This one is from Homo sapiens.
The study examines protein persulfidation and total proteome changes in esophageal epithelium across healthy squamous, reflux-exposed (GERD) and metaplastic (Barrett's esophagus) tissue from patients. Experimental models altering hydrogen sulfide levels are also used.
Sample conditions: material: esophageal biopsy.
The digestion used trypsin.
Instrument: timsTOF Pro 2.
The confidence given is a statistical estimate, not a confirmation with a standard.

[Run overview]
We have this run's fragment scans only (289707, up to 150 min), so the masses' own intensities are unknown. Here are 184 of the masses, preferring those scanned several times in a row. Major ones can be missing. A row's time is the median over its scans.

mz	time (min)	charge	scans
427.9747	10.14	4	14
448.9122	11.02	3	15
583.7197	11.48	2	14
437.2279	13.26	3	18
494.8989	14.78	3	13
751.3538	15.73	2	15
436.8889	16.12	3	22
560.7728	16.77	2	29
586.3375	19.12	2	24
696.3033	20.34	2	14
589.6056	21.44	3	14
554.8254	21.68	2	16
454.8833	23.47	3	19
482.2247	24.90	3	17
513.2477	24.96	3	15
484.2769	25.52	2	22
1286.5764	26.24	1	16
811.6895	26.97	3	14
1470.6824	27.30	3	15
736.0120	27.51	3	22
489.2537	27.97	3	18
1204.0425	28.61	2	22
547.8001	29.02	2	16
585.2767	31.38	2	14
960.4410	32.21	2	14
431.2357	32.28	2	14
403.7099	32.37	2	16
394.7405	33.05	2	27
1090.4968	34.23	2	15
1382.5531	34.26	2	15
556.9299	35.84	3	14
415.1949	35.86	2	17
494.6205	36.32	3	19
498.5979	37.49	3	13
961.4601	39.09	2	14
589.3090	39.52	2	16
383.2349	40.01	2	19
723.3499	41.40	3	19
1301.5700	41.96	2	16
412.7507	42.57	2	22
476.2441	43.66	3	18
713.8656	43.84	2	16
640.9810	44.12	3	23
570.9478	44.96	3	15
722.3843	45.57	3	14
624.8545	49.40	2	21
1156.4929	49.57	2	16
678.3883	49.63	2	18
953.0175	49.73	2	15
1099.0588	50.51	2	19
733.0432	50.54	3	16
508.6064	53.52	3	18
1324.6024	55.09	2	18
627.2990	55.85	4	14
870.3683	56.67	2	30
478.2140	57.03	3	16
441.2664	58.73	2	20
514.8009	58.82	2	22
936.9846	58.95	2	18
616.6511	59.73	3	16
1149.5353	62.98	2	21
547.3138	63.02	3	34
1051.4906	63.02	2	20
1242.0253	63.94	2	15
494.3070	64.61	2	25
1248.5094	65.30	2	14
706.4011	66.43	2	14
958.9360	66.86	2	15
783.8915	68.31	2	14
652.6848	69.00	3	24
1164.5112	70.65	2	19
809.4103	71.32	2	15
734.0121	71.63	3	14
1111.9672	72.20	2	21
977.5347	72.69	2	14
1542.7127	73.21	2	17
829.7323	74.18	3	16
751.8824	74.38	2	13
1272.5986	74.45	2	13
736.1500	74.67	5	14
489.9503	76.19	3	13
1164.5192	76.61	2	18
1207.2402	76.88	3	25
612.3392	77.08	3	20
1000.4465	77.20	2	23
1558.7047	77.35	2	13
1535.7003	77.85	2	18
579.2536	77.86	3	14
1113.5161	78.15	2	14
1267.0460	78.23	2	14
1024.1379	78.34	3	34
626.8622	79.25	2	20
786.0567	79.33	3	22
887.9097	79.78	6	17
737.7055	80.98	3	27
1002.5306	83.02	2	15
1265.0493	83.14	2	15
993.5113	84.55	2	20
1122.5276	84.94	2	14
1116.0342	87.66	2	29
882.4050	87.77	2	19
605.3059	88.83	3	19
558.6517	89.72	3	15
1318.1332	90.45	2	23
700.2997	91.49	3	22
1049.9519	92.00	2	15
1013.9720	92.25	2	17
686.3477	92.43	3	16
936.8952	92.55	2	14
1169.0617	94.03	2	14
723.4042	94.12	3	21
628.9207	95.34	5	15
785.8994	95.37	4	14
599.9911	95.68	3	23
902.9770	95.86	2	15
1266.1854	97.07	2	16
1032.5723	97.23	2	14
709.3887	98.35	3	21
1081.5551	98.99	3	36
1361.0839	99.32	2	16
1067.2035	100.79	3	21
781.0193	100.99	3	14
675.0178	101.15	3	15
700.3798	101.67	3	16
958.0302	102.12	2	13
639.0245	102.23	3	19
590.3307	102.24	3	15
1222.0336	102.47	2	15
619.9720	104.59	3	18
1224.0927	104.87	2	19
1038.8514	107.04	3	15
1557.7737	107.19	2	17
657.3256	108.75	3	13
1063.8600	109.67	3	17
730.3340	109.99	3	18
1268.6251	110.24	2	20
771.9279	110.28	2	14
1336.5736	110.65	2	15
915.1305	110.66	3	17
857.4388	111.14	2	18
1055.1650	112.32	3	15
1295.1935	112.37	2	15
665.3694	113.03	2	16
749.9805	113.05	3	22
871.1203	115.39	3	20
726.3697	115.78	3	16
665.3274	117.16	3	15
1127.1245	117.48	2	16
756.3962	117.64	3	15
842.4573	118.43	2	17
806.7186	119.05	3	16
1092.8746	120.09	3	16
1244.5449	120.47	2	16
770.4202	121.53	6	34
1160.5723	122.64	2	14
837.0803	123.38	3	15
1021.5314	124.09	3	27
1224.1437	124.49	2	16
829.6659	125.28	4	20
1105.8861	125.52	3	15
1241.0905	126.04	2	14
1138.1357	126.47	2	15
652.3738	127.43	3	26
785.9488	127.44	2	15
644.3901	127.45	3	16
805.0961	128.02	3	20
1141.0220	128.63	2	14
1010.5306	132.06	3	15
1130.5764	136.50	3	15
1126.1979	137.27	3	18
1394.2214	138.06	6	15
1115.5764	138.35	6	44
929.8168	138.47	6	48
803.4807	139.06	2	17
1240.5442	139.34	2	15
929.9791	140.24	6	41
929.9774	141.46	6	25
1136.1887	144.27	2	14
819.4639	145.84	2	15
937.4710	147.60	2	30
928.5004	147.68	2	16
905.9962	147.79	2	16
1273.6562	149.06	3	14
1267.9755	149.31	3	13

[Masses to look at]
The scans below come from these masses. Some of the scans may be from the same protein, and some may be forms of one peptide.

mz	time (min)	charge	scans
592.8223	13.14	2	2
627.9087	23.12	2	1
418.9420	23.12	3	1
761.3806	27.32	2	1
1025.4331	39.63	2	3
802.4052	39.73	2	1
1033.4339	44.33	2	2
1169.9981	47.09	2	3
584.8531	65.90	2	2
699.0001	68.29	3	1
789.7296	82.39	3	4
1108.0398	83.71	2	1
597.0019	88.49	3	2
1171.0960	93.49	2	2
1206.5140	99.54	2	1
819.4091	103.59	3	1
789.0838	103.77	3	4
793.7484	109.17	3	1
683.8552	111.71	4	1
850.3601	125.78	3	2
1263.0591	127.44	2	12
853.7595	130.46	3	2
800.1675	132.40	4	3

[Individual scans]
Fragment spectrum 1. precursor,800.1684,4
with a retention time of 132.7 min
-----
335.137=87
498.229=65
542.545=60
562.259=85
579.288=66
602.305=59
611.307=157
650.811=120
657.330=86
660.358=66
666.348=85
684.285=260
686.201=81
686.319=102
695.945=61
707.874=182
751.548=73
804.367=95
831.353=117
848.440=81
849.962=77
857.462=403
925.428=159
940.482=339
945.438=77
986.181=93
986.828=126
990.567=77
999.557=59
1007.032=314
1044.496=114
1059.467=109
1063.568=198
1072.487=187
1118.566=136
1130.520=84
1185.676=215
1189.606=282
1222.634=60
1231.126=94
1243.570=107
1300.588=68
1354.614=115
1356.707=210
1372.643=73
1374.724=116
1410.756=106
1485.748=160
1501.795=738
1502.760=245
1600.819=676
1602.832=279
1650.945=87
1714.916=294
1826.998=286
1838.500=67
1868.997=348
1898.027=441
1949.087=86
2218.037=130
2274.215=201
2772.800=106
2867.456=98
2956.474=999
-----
Identified fragments:
y27	2956.474
y13	1501.795
y14	1600.819
y17	1898.027
y15++	857.462
y18++	1007.032
y16	1826.998
y19++	1063.568
b10	1072.487
y12++	707.874
b9	925.428
b6	611.307
b13-NH3	1354.614
a10	1044.496
y27+++	986.181
y15-H2O++	848.440
b12	1300.588
internal-PGSQQ	498.229
Suggested sequence: IQPGSQQADFLDALIVSM[Oxidation]DVIQHETIGKK, 90%
From: X-ray repair cross-complementing protein 5 (XRCC5, P13010)

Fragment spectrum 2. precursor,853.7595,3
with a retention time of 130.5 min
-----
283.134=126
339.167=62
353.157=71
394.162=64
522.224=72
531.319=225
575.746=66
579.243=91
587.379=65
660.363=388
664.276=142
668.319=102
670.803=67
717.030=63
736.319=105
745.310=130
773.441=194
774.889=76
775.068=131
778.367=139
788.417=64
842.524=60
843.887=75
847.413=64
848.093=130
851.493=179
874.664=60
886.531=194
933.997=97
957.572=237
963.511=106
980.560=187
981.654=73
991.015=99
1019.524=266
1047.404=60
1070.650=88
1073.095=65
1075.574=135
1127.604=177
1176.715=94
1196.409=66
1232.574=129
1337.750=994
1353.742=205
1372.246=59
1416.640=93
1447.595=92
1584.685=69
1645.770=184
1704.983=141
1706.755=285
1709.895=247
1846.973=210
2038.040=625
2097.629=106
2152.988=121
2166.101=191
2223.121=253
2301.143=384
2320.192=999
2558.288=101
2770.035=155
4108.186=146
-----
Identified fragments:
y24	2320.192
y21	2038.040
y6	660.363
y21++	1019.524
y23	2223.121
y9	957.572
y5	531.319
y7	773.441
y8	886.531
y22	2166.101
prec-NH3+++	848.093
b17++	745.310
b17-H2O++	736.319
y20++	991.015
y18++	933.997
b7	579.243
y10	1070.650
b6	522.224
b18-H2O	1584.685
b5	394.162
Suggested sequence: [Gln->pyro-Glu]-QGAPGQGGGGGLSHEDTLALLEGLVSR, 90%
From: SUN domain-containing protein 2 (SUN2, Q9UH99)

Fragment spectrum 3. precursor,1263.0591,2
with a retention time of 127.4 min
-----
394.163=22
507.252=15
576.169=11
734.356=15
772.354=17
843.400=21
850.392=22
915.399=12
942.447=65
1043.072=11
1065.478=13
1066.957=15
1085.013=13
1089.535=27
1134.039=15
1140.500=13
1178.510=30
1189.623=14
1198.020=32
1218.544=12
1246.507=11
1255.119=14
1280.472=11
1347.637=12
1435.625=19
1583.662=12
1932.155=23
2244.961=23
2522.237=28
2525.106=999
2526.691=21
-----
Identified fragments:
b10	942.447
y11	1178.510
b11	1089.535
y7	850.392
y3	394.163
b9	843.400
b8	772.354
y4	507.252
b12	1218.544
y14	1583.662
Suggested sequence: DKPSGDTAAVFEEGGDVDDLLDM[Oxidation]I, 90%
From: X-ray repair cross-complementing protein 5 (XRCC5, P13010)

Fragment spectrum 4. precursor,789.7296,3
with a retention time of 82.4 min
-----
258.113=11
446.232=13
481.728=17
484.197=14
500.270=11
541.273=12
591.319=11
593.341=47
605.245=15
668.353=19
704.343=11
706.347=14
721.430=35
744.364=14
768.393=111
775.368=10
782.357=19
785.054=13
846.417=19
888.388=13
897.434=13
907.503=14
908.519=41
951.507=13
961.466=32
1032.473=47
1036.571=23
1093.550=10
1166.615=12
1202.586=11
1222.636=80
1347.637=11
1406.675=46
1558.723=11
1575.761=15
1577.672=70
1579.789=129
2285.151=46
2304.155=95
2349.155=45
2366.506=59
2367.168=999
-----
Identified fragments:
prec	2367.168
prec-CH4SO+++	768.393
y10	1222.636
b10	1032.473
y5	593.341
y6	721.430
y8	1036.571
b8	846.417
y11++	668.353
y14-NH3	1575.761
y7	907.503
b5-CH4SO	541.273
b12	1202.586
b6	704.343
b7	775.368
Suggested sequence: RM[Oxidation]ATEVAADALGEEWKGYVVR, 90%
From: Small ribosomal subunit protein eS6 (RPS6, P62753)

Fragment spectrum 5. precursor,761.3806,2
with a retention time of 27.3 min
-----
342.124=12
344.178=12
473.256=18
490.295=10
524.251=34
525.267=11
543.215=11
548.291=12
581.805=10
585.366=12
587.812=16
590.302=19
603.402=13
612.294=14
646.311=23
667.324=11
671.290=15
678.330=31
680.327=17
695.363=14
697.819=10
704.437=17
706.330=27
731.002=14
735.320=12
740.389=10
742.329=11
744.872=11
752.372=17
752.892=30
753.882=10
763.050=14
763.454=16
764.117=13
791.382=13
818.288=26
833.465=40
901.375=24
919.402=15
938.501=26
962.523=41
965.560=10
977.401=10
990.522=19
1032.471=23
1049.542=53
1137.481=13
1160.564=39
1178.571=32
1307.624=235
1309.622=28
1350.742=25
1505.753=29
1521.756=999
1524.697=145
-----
Identified fragments:
prec	1521.756
y11	1307.624
y9	1049.542
y8	962.523
y7	833.465
b10	1160.564
y10	1178.571
b8-H2O	901.375
b9	1032.471
y8-NH3++	473.256
y6	704.437
prec-H2O++	752.372
b8	919.402
b6-H2O	671.290
b3	344.178
y5-H2O	585.366
y9++	525.267
y4	490.295
Suggested sequence: TIEESEETLKNTK, 99%
From: Structural maintenance of chromosomes protein 2 (SMC2, O95347)

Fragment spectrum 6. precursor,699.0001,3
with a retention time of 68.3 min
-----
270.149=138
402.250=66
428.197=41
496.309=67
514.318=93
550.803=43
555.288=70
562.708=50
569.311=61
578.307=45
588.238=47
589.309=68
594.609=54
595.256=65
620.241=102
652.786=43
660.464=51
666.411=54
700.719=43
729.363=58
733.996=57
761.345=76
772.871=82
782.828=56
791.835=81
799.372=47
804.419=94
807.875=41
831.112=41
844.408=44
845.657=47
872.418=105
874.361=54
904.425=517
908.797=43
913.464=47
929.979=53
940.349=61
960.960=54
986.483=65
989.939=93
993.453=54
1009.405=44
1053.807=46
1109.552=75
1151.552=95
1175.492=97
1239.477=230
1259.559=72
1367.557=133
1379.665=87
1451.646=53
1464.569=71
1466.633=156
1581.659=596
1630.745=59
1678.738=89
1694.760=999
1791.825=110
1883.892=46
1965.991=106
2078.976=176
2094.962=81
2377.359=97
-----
Identified fragments:
y14	1694.760
y13	1581.659
y15++	904.425
y10	1239.477
y12	1466.633
y11	1367.557
y15-CH4SO++	872.418
y10++	620.241
b5	514.318
prec	2094.962
b5-H2O	496.309
y8	940.349
b10-H2O++	569.311
y14-CH4SO	1630.745
y13-NH3++	782.828
y16++	960.960
y9-H2O++	562.708
y10-CH4SO++	588.238
Suggested sequence: SSILLDVKPW[Oxidation]DDETDM[Oxidation]AK, 30%; alternatively SSILLDVKP[Oxidation]WDDETDM[Oxidation]AK, 10%
Positional isomers that this scan does not fully resolve.
From: Elongation factor 1-beta (EEF1B2, P24534), if the peptide is right

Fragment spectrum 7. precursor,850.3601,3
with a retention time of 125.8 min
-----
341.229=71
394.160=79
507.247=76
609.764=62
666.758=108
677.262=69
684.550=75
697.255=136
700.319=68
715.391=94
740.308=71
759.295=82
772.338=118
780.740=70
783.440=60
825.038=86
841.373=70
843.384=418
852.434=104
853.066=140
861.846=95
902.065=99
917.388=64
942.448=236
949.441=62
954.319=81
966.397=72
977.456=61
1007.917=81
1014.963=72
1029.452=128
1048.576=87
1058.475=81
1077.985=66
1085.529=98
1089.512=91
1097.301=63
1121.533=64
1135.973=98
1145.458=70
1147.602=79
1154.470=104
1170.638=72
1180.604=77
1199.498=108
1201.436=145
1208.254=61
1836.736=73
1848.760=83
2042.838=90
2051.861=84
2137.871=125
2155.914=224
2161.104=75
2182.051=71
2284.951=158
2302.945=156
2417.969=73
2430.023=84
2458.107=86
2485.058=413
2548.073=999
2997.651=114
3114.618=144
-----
Identified fragments:
b9	843.384
b10	942.448
b21	2155.914
b21-H2O	2137.871
b8	772.338
b22++	1135.973
b11	1089.512
b20	2042.838
y17	1848.760
y3	394.160
y4	507.247
b23	2417.969
y10	1145.458
y8	949.441
Suggested sequence: DKPSGDTAAVFEEGGDVDDLLDM[Oxidation]I, carrying an aluminium ion in place of three protons (+23.958 Da) at an undetermined site, 40%
From: X-ray repair cross-complementing protein 5 (XRCC5, P13010), if the peptide is right

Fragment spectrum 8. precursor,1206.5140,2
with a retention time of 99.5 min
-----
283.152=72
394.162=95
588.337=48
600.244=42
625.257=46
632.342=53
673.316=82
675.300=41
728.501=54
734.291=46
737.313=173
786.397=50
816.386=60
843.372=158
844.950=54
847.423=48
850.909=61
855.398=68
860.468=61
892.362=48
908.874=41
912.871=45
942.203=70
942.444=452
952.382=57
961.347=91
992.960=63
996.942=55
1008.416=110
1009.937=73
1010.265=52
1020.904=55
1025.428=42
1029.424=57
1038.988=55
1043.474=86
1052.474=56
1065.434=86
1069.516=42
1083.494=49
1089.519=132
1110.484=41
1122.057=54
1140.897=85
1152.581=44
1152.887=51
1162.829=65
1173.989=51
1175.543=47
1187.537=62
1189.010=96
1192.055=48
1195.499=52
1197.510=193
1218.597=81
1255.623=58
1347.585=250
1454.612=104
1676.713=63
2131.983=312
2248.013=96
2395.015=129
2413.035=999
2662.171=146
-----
Against scan 3, the neutral mass is about 113.09 Da lighter. Recurring here: scan 3's b10 and b11. Moved by the same mass: that scan's y4 to 394.162 (y3 here), y7 to 737.313 (y6 here), y11 to 1065.434 (y10 here).
Identified fragments:
b10	942.444
b21	2131.983
b13	1347.585
prec-H2O++	1197.510
y6	737.313
b9	843.372
b11	1089.519
y9	1008.416
y3	394.162
y10	1065.434
b20++	1009.937
Suggested sequence: DKPSGDTAAVFEEGGDVDDLLDM[Oxidation], 90%
From: X-ray repair cross-complementing protein 5 (XRCC5, P13010)

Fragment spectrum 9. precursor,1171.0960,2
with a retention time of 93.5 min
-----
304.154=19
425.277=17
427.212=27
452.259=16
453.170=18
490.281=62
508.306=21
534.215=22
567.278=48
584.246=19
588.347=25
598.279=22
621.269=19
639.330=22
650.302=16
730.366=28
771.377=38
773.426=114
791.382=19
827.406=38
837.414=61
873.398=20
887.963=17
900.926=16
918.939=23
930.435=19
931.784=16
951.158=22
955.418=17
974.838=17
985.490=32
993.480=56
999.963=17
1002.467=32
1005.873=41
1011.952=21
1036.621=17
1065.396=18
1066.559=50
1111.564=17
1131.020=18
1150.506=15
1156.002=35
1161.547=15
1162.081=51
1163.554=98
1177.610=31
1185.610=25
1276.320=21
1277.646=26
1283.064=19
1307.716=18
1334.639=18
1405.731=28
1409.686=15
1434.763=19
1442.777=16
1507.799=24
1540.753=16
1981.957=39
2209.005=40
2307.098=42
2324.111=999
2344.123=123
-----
Identified fragments:
y9	773.426
b8	837.414
prec-H2O++	1162.081
b5	567.278
b13	1405.731
b12	1277.646
y6	588.347
y18++	887.963
b4	452.259
Suggested sequence: [Gln->pyro-Glu]-QVQLDAQAAQQLQYGGAVGTVGR, 90%
From: Toll-interacting protein (TOLLIP, Q9H0E2)

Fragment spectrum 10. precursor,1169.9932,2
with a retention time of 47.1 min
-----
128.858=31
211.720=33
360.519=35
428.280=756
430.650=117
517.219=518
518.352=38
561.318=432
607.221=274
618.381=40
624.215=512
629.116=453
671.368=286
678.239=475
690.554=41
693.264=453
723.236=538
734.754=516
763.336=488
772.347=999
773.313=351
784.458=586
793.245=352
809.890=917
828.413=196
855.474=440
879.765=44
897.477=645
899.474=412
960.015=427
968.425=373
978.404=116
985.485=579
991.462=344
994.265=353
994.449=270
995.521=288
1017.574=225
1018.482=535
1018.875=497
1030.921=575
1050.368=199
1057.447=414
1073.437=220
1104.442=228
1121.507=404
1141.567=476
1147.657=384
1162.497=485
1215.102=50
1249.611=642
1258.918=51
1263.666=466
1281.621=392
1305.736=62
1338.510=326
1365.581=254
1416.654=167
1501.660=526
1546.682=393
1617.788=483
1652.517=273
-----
Identified fragments:
y4	428.280
y7	784.458
y8	899.474
y13	1546.682
y6	671.368
b6	607.221
b10-H2O	1050.368
Suggested sequence: SSDDTTDAQM[Oxidation]DEQDLNEPLAK, 90%
From: Sarcolemmal membrane-associated protein (SLMAP, Q14BN4)

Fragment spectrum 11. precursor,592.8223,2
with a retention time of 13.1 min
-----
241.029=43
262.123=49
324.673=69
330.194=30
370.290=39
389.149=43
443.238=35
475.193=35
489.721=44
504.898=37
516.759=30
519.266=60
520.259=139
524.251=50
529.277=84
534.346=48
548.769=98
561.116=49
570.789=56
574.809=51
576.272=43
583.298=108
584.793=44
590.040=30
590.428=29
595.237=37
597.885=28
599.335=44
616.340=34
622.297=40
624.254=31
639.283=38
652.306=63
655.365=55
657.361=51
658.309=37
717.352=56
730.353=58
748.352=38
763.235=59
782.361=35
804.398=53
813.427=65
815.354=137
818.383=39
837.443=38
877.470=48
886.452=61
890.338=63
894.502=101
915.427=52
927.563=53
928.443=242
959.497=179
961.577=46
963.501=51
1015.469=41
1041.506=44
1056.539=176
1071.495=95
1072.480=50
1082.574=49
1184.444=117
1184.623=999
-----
Identified fragments:
y7	928.443
y8	1056.539
y8-NH3++	520.259
y6	815.354
y5	652.306
y4	524.251
Suggested sequence: KKIYQDAYR, 99%
From: Transcription factor A, mitochondrial (TFAM, Q00059)

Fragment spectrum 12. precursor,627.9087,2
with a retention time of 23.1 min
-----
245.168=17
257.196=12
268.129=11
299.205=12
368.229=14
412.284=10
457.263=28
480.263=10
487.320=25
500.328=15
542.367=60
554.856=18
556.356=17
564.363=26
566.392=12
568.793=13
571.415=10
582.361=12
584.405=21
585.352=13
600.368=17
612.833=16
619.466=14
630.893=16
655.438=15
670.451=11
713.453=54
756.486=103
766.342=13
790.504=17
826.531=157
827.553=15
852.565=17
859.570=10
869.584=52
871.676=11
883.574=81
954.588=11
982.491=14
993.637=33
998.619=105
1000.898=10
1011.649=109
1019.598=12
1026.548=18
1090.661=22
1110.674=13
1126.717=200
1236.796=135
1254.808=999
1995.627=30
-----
Identified fragments:
prec	1254.808
y10	1126.717
b7	826.531
b9	1011.649
y9	998.619
y7	756.486
y5	542.367
b6	713.453
y8	869.584
b9-H2O	993.637
internal-ELTL	457.263
b10++	554.856
y8-NH3	852.565
b5	600.368
y6	655.438
b3-H2O	368.229
b2	257.196
b5-H2O	582.361
internal-LGK	299.205
Suggested sequence: KKELTLLGKPK, 99%
From: Transcription factor A, mitochondrial (TFAM, Q00059)

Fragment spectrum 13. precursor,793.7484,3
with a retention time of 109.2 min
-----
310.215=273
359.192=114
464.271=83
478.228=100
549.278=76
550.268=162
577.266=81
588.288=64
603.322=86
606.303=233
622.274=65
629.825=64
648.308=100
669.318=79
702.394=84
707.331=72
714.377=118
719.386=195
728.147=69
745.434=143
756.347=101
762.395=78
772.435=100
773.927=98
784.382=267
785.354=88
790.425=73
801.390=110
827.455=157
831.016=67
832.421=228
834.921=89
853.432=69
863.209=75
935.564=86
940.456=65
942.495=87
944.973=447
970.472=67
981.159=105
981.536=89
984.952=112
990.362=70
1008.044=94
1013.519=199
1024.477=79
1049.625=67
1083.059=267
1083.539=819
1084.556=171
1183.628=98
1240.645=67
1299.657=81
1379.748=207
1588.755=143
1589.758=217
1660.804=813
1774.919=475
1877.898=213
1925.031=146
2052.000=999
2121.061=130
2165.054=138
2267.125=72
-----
Identified fragments: none made
Suggested sequence: not identified

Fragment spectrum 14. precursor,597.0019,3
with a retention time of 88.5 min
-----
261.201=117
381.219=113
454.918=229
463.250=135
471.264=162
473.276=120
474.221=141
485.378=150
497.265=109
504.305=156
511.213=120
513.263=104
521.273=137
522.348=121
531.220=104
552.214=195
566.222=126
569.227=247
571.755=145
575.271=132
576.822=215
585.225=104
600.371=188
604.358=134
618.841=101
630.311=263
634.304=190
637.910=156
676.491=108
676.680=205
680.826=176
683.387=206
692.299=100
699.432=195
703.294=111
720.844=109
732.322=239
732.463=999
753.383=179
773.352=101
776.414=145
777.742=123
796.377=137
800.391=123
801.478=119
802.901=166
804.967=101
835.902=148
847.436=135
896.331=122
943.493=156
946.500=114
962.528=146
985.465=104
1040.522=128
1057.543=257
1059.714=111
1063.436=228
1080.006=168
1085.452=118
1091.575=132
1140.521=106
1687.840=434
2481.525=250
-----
Identified fragments:
y6	732.463
b10	1057.543
b7	699.432
b6	600.371
b9	943.493
b9-H2O++	463.250
b10-NH3	1040.522
Suggested sequence: IKIGSTVEDNPLYVLK, 90%
From: Mast cell carboxypeptidase A (CPA3, P15088)

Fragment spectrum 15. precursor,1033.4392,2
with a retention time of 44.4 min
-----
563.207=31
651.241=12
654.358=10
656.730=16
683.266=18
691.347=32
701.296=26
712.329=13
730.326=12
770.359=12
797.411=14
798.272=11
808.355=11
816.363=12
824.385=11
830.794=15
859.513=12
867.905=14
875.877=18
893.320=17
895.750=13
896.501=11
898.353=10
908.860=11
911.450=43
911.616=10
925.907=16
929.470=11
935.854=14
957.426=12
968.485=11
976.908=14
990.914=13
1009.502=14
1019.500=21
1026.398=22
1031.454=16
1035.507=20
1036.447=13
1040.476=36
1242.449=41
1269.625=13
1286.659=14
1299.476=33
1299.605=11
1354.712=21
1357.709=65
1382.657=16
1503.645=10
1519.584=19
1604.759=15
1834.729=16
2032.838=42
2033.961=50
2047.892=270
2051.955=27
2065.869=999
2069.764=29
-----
Identified fragments:
prec	2065.869
y8	911.450
b10	1242.449
y9	1040.476
b4	563.207
b8	1026.398
y14++	816.363
y13	1503.645
Suggested sequence: SEW[Dioxidation]QSM[Oxidation]TQESFQESSVK, 40%
From: SUN domain-containing protein 2 (SUN2, Q9UH99), if the peptide is right

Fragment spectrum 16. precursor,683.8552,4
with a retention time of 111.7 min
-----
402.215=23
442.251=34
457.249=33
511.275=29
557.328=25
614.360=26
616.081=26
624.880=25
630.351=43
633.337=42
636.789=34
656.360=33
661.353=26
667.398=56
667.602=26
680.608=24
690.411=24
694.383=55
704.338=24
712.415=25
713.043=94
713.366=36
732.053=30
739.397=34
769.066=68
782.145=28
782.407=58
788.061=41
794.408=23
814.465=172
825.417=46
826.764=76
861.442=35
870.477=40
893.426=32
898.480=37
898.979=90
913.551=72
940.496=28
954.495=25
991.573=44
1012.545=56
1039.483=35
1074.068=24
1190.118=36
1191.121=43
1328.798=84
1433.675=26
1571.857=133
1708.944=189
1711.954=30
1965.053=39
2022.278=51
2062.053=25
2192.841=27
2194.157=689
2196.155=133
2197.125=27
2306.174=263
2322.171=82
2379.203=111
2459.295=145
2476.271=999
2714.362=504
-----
Identified fragments:
y25	2476.271
y22	2194.157
y15	1708.944
y25-NH3	2459.295
y14	1571.857
y24	2379.203
y21+++	713.043
y23	2322.171
y16++	898.480
y24++	1190.118
b15-H2O++	636.789
b20-H2O++	893.426
y22+++	732.053
y20-H2O	2062.053
y10++	557.328
Suggested sequence: QGAPGQGGGGGLSHEDTLALLEGLVSRR, 90%
From: SUN domain-containing protein 2 (SUN2, Q9UH99)

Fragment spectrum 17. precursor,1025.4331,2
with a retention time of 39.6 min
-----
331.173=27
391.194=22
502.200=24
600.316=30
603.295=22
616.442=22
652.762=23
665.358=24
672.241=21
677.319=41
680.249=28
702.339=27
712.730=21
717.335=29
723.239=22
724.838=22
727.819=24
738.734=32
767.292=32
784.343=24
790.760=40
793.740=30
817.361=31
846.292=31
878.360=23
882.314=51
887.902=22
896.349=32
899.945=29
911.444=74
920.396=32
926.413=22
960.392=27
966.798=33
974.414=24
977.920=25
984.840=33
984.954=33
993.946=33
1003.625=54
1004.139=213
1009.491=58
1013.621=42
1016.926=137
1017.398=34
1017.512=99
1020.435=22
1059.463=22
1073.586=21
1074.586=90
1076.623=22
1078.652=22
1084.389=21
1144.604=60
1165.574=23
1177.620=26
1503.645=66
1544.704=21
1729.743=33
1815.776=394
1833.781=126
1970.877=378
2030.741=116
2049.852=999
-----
Identified fragments: none made
Suggested sequence: no peptide assigned

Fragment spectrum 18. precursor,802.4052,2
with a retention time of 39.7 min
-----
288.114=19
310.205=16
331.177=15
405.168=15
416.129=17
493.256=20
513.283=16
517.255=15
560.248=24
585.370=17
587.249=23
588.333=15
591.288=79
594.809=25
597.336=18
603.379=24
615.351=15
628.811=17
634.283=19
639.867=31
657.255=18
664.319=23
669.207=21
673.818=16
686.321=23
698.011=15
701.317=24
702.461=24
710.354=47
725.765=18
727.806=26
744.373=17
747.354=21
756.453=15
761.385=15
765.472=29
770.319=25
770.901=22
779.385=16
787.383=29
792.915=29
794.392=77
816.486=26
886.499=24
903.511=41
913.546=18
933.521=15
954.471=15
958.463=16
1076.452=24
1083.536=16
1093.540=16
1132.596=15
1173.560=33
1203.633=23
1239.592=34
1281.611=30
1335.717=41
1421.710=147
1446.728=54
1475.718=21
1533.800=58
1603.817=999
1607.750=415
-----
Identified fragments:
prec	1603.817
y13++	710.354
y8	903.511
y7	816.486
b8-H2O	770.319
b7	701.317
y5	603.379
y8-NH3	886.499
y11	1203.633
y5-H2O	585.370
y10	1132.596
Suggested sequence: ALTDADNSVNKLTNK, 90%
From: Laminin subunit alpha-3 (LAMA3, Q16787)

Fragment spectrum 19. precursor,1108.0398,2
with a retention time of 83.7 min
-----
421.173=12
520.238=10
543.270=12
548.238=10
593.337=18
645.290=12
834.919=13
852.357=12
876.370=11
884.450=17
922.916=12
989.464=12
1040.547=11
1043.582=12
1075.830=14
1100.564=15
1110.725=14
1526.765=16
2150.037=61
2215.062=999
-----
Identified fragments:
prec	2215.062
y5	593.337
b10	989.464
b9	876.370
y8	1040.547
b5	548.238
a5	520.238
Suggested sequence: M[Oxidation]ATEVAADALGEEW[Trp->Kynurenin]KGYVVR, 40%
From: Small ribosomal subunit protein eS6 (RPS6, P62753), if the peptide is right

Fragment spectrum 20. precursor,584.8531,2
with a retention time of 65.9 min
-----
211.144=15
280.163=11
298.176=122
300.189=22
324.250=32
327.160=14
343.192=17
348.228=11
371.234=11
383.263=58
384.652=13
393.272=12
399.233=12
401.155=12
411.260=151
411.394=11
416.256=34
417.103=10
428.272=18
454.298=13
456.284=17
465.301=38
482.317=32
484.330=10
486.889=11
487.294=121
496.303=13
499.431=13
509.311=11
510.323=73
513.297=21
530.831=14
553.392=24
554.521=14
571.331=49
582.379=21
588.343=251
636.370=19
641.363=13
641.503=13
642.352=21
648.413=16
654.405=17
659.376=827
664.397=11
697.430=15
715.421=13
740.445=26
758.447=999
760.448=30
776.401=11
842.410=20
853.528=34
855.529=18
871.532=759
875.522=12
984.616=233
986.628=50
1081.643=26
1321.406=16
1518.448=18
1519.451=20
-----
Identified fragments:
y8	758.447
y7	659.376
y9	871.532
y6	588.343
y10	984.616
b4	411.260
b3	298.176
y5	487.294
b5	510.323
a4	383.263
y6-NH3	571.331
y9-H2O	853.528
y4	416.256
y8-H2O	740.445
y7-NH3	642.352
internal-PI	211.144
y7-H2O	641.363
y4-NH3	399.233
b7-H2O	664.397
b3-H2O	280.163
Suggested sequence: SPILVATAVAAR, 99%
From: ATP-dependent RNA helicase DDX3X (DDX3X, O00571) (or a close relative)

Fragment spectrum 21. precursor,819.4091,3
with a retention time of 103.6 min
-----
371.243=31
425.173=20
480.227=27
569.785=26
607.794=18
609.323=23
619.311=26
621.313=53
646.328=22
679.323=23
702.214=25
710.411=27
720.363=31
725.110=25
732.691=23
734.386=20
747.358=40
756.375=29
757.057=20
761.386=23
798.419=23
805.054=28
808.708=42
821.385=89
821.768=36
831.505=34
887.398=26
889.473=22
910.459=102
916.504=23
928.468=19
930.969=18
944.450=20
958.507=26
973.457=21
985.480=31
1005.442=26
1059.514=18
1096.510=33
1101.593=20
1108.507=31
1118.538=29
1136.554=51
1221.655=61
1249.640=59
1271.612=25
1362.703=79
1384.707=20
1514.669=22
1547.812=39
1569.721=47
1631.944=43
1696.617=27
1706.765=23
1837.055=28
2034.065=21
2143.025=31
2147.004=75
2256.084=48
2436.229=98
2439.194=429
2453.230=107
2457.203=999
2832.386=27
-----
Identified fragments:
b17-H2O++	910.459
y6	747.358
y19	2143.025
b8	887.398
y5	619.311
b12	1271.612
y12++	679.323
b13	1384.707
b11++	607.794
Suggested sequence: KANDITDEVLDGLN[Deamidated]PIQTDVER, 25%; alternatively KANDITDEVLDGLNPIQTDVER as its M+1 isotope, 25%
Either deamidation, or the instrument picked a heavier isotope.
From: Laminin subunit alpha-3 (LAMA3, Q16787), if the peptide is right

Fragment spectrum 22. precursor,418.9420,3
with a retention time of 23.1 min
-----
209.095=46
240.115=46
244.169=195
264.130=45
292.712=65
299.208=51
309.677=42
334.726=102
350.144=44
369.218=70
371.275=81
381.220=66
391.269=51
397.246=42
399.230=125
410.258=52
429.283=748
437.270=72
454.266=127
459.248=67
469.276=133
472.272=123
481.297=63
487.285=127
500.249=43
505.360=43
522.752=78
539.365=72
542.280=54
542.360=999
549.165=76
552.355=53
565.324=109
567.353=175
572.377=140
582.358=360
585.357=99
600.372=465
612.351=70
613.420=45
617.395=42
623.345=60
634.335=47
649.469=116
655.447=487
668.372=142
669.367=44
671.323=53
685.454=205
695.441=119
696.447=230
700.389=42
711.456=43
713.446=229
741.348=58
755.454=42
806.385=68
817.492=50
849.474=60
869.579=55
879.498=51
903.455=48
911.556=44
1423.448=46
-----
The same neutral mass as scan 12, at another charge and at about the same time. The peaks in common include scan 12's b5, b6, y5, y6 and y8.
Identified fragments:
y5	542.360
y4	429.283
y6	655.447
b5	600.372
b5-H2O	582.358
b6	713.446
a6	685.454
y2	244.169
a5	572.377
internal-KELT	472.272
b6-H2O	695.441
b3-NH3	369.218
y8	869.579
internal-LGK	299.208
Suggested sequence: KKELTLLGKPK, 80%; alternatively KKETLLLGKPK, 20%
These differ by one swap of neighbours.
From: Transcription factor A, mitochondrial (TFAM, Q00059), if the peptide is right

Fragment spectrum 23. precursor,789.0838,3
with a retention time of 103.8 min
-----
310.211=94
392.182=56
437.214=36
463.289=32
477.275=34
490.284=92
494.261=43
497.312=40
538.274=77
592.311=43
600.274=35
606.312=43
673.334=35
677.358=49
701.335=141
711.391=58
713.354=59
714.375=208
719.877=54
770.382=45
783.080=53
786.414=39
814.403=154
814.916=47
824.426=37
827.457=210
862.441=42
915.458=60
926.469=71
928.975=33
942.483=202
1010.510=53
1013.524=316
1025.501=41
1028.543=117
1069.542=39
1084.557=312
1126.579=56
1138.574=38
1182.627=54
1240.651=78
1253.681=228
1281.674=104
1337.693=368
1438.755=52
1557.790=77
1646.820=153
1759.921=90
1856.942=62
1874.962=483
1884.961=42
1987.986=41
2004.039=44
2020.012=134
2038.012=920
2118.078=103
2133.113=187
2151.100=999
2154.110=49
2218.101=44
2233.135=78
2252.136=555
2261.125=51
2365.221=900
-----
Identified fragments:
y20	2151.100
y19	2038.012
prec	2365.221
y21	2252.136
y18	1874.962
y13	1337.693
y9	1013.524
y10	1084.557
a12	1253.681
y7	827.457
y6	714.375
y8	942.483
y20-H2O	2133.113
y16	1646.820
y19-H2O	2020.012
b9	1028.543
b12	1281.674
b20	2118.078
b3-H2O	310.211
y4	490.284
y17	1759.921
y12	1240.651
y15-H2O	1557.790
y18-H2O	1856.942
internal-LYD	392.182
y21++	1126.579
b11	1182.627
y14++	719.877
y19-H2O++	1010.510
prec-H2O+++	783.080
y14	1438.755
y16-H2O++	814.916
y11++	592.311
b5	606.312
internal-DIAH	437.214
y18-H2O++	928.975
Suggested sequence: LTLYDIAHTPGVAADLSHIETK, 99%
From: Malate dehydrogenase, mitochondrial (MDH2, P40926)

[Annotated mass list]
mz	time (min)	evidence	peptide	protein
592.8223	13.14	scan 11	KKIYQDAYR	TFAM
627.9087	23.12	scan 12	KKELTLLGKPK	TFAM
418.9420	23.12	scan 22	KKELTLLGKPK (uncertain)	TFAM, if the peptide is right
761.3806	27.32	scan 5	TIEESEETLKNTK	SMC2
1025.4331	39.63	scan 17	unknown	-
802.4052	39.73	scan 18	ALTDADNSVNKLTNK	LAMA3
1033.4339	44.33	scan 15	SEW[Dioxidation]QSM[Oxidation]TQESFQESSVK (only a guess)	SUN2, if the peptide is right
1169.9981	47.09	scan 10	SSDDTTDAQM[Oxidation]DEQDLNEPLAK	SLMAP
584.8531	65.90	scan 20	SPILVATAVAAR	DDX3X (or a close relative)
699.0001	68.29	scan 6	SSILLDVKPW[Oxidation]DDETDM[Oxidation]AK (only a guess)	EEF1B2, if the peptide is right
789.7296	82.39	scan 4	RM[Oxidation]ATEVAADALGEEWKGYVVR	RPS6
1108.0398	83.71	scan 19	M[Oxidation]ATEVAADALGEEW[Trp->Kynurenin]KGYVVR (only a guess)	RPS6, if the peptide is right
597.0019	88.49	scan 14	IKIGSTVEDNPLYVLK	CPA3
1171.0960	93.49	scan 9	[Gln->pyro-Glu]-QVQLDAQAAQQLQYGGAVGTVGR	TOLLIP
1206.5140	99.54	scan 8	DKPSGDTAAVFEEGGDVDDLLDM[Oxidation]	XRCC5
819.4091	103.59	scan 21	KANDITDEVLDGLN[Deamidated]PIQTDVER (only a guess)	LAMA3, if the peptide is right
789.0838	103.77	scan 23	LTLYDIAHTPGVAADLSHIETK	MDH2
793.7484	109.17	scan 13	unknown	-
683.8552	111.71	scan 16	QGAPGQGGGGGLSHEDTLALLEGLVSRR	SUN2
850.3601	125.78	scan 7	DKPSGDTAAVFEEGGDVDDLLDM[Oxidation]I with an aluminium ion in place of three protons (+23.958 Da) (unlocalised) (only a guess)	XRCC5, if the peptide is right
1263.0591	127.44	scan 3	DKPSGDTAAVFEEGGDVDDLLDM[Oxidation]I	XRCC5
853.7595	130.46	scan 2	[Gln->pyro-Glu]-QGAPGQGGGGGLSHEDTLALLEGLVSR	SUN2
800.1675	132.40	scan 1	IQPGSQQADFLDALIVSM[Oxidation]DVIQHETIGKK	XRCC5

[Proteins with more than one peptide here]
- Scans 1, 3 and 8: 3 peptides of X-ray repair cross-complementing protein 5 (XRCC5, P13010). These scans cover residues 98-126 and 709-732 of its 732 residues. Scan 7 may belong here too.
- Scans 2 and 16: 2 peptides of SUN domain-containing protein 2 (SUN2, Q9UH99). These scans cover residues 312-339 of its 717 residues. Scan 15 may belong here too.
- Scans 11 and 12: 2 peptides of Transcription factor A, mitochondrial (TFAM, Q00059). These scans cover residues 96-104 and 146-156 of its 246 residues. Scan 22 may belong here too.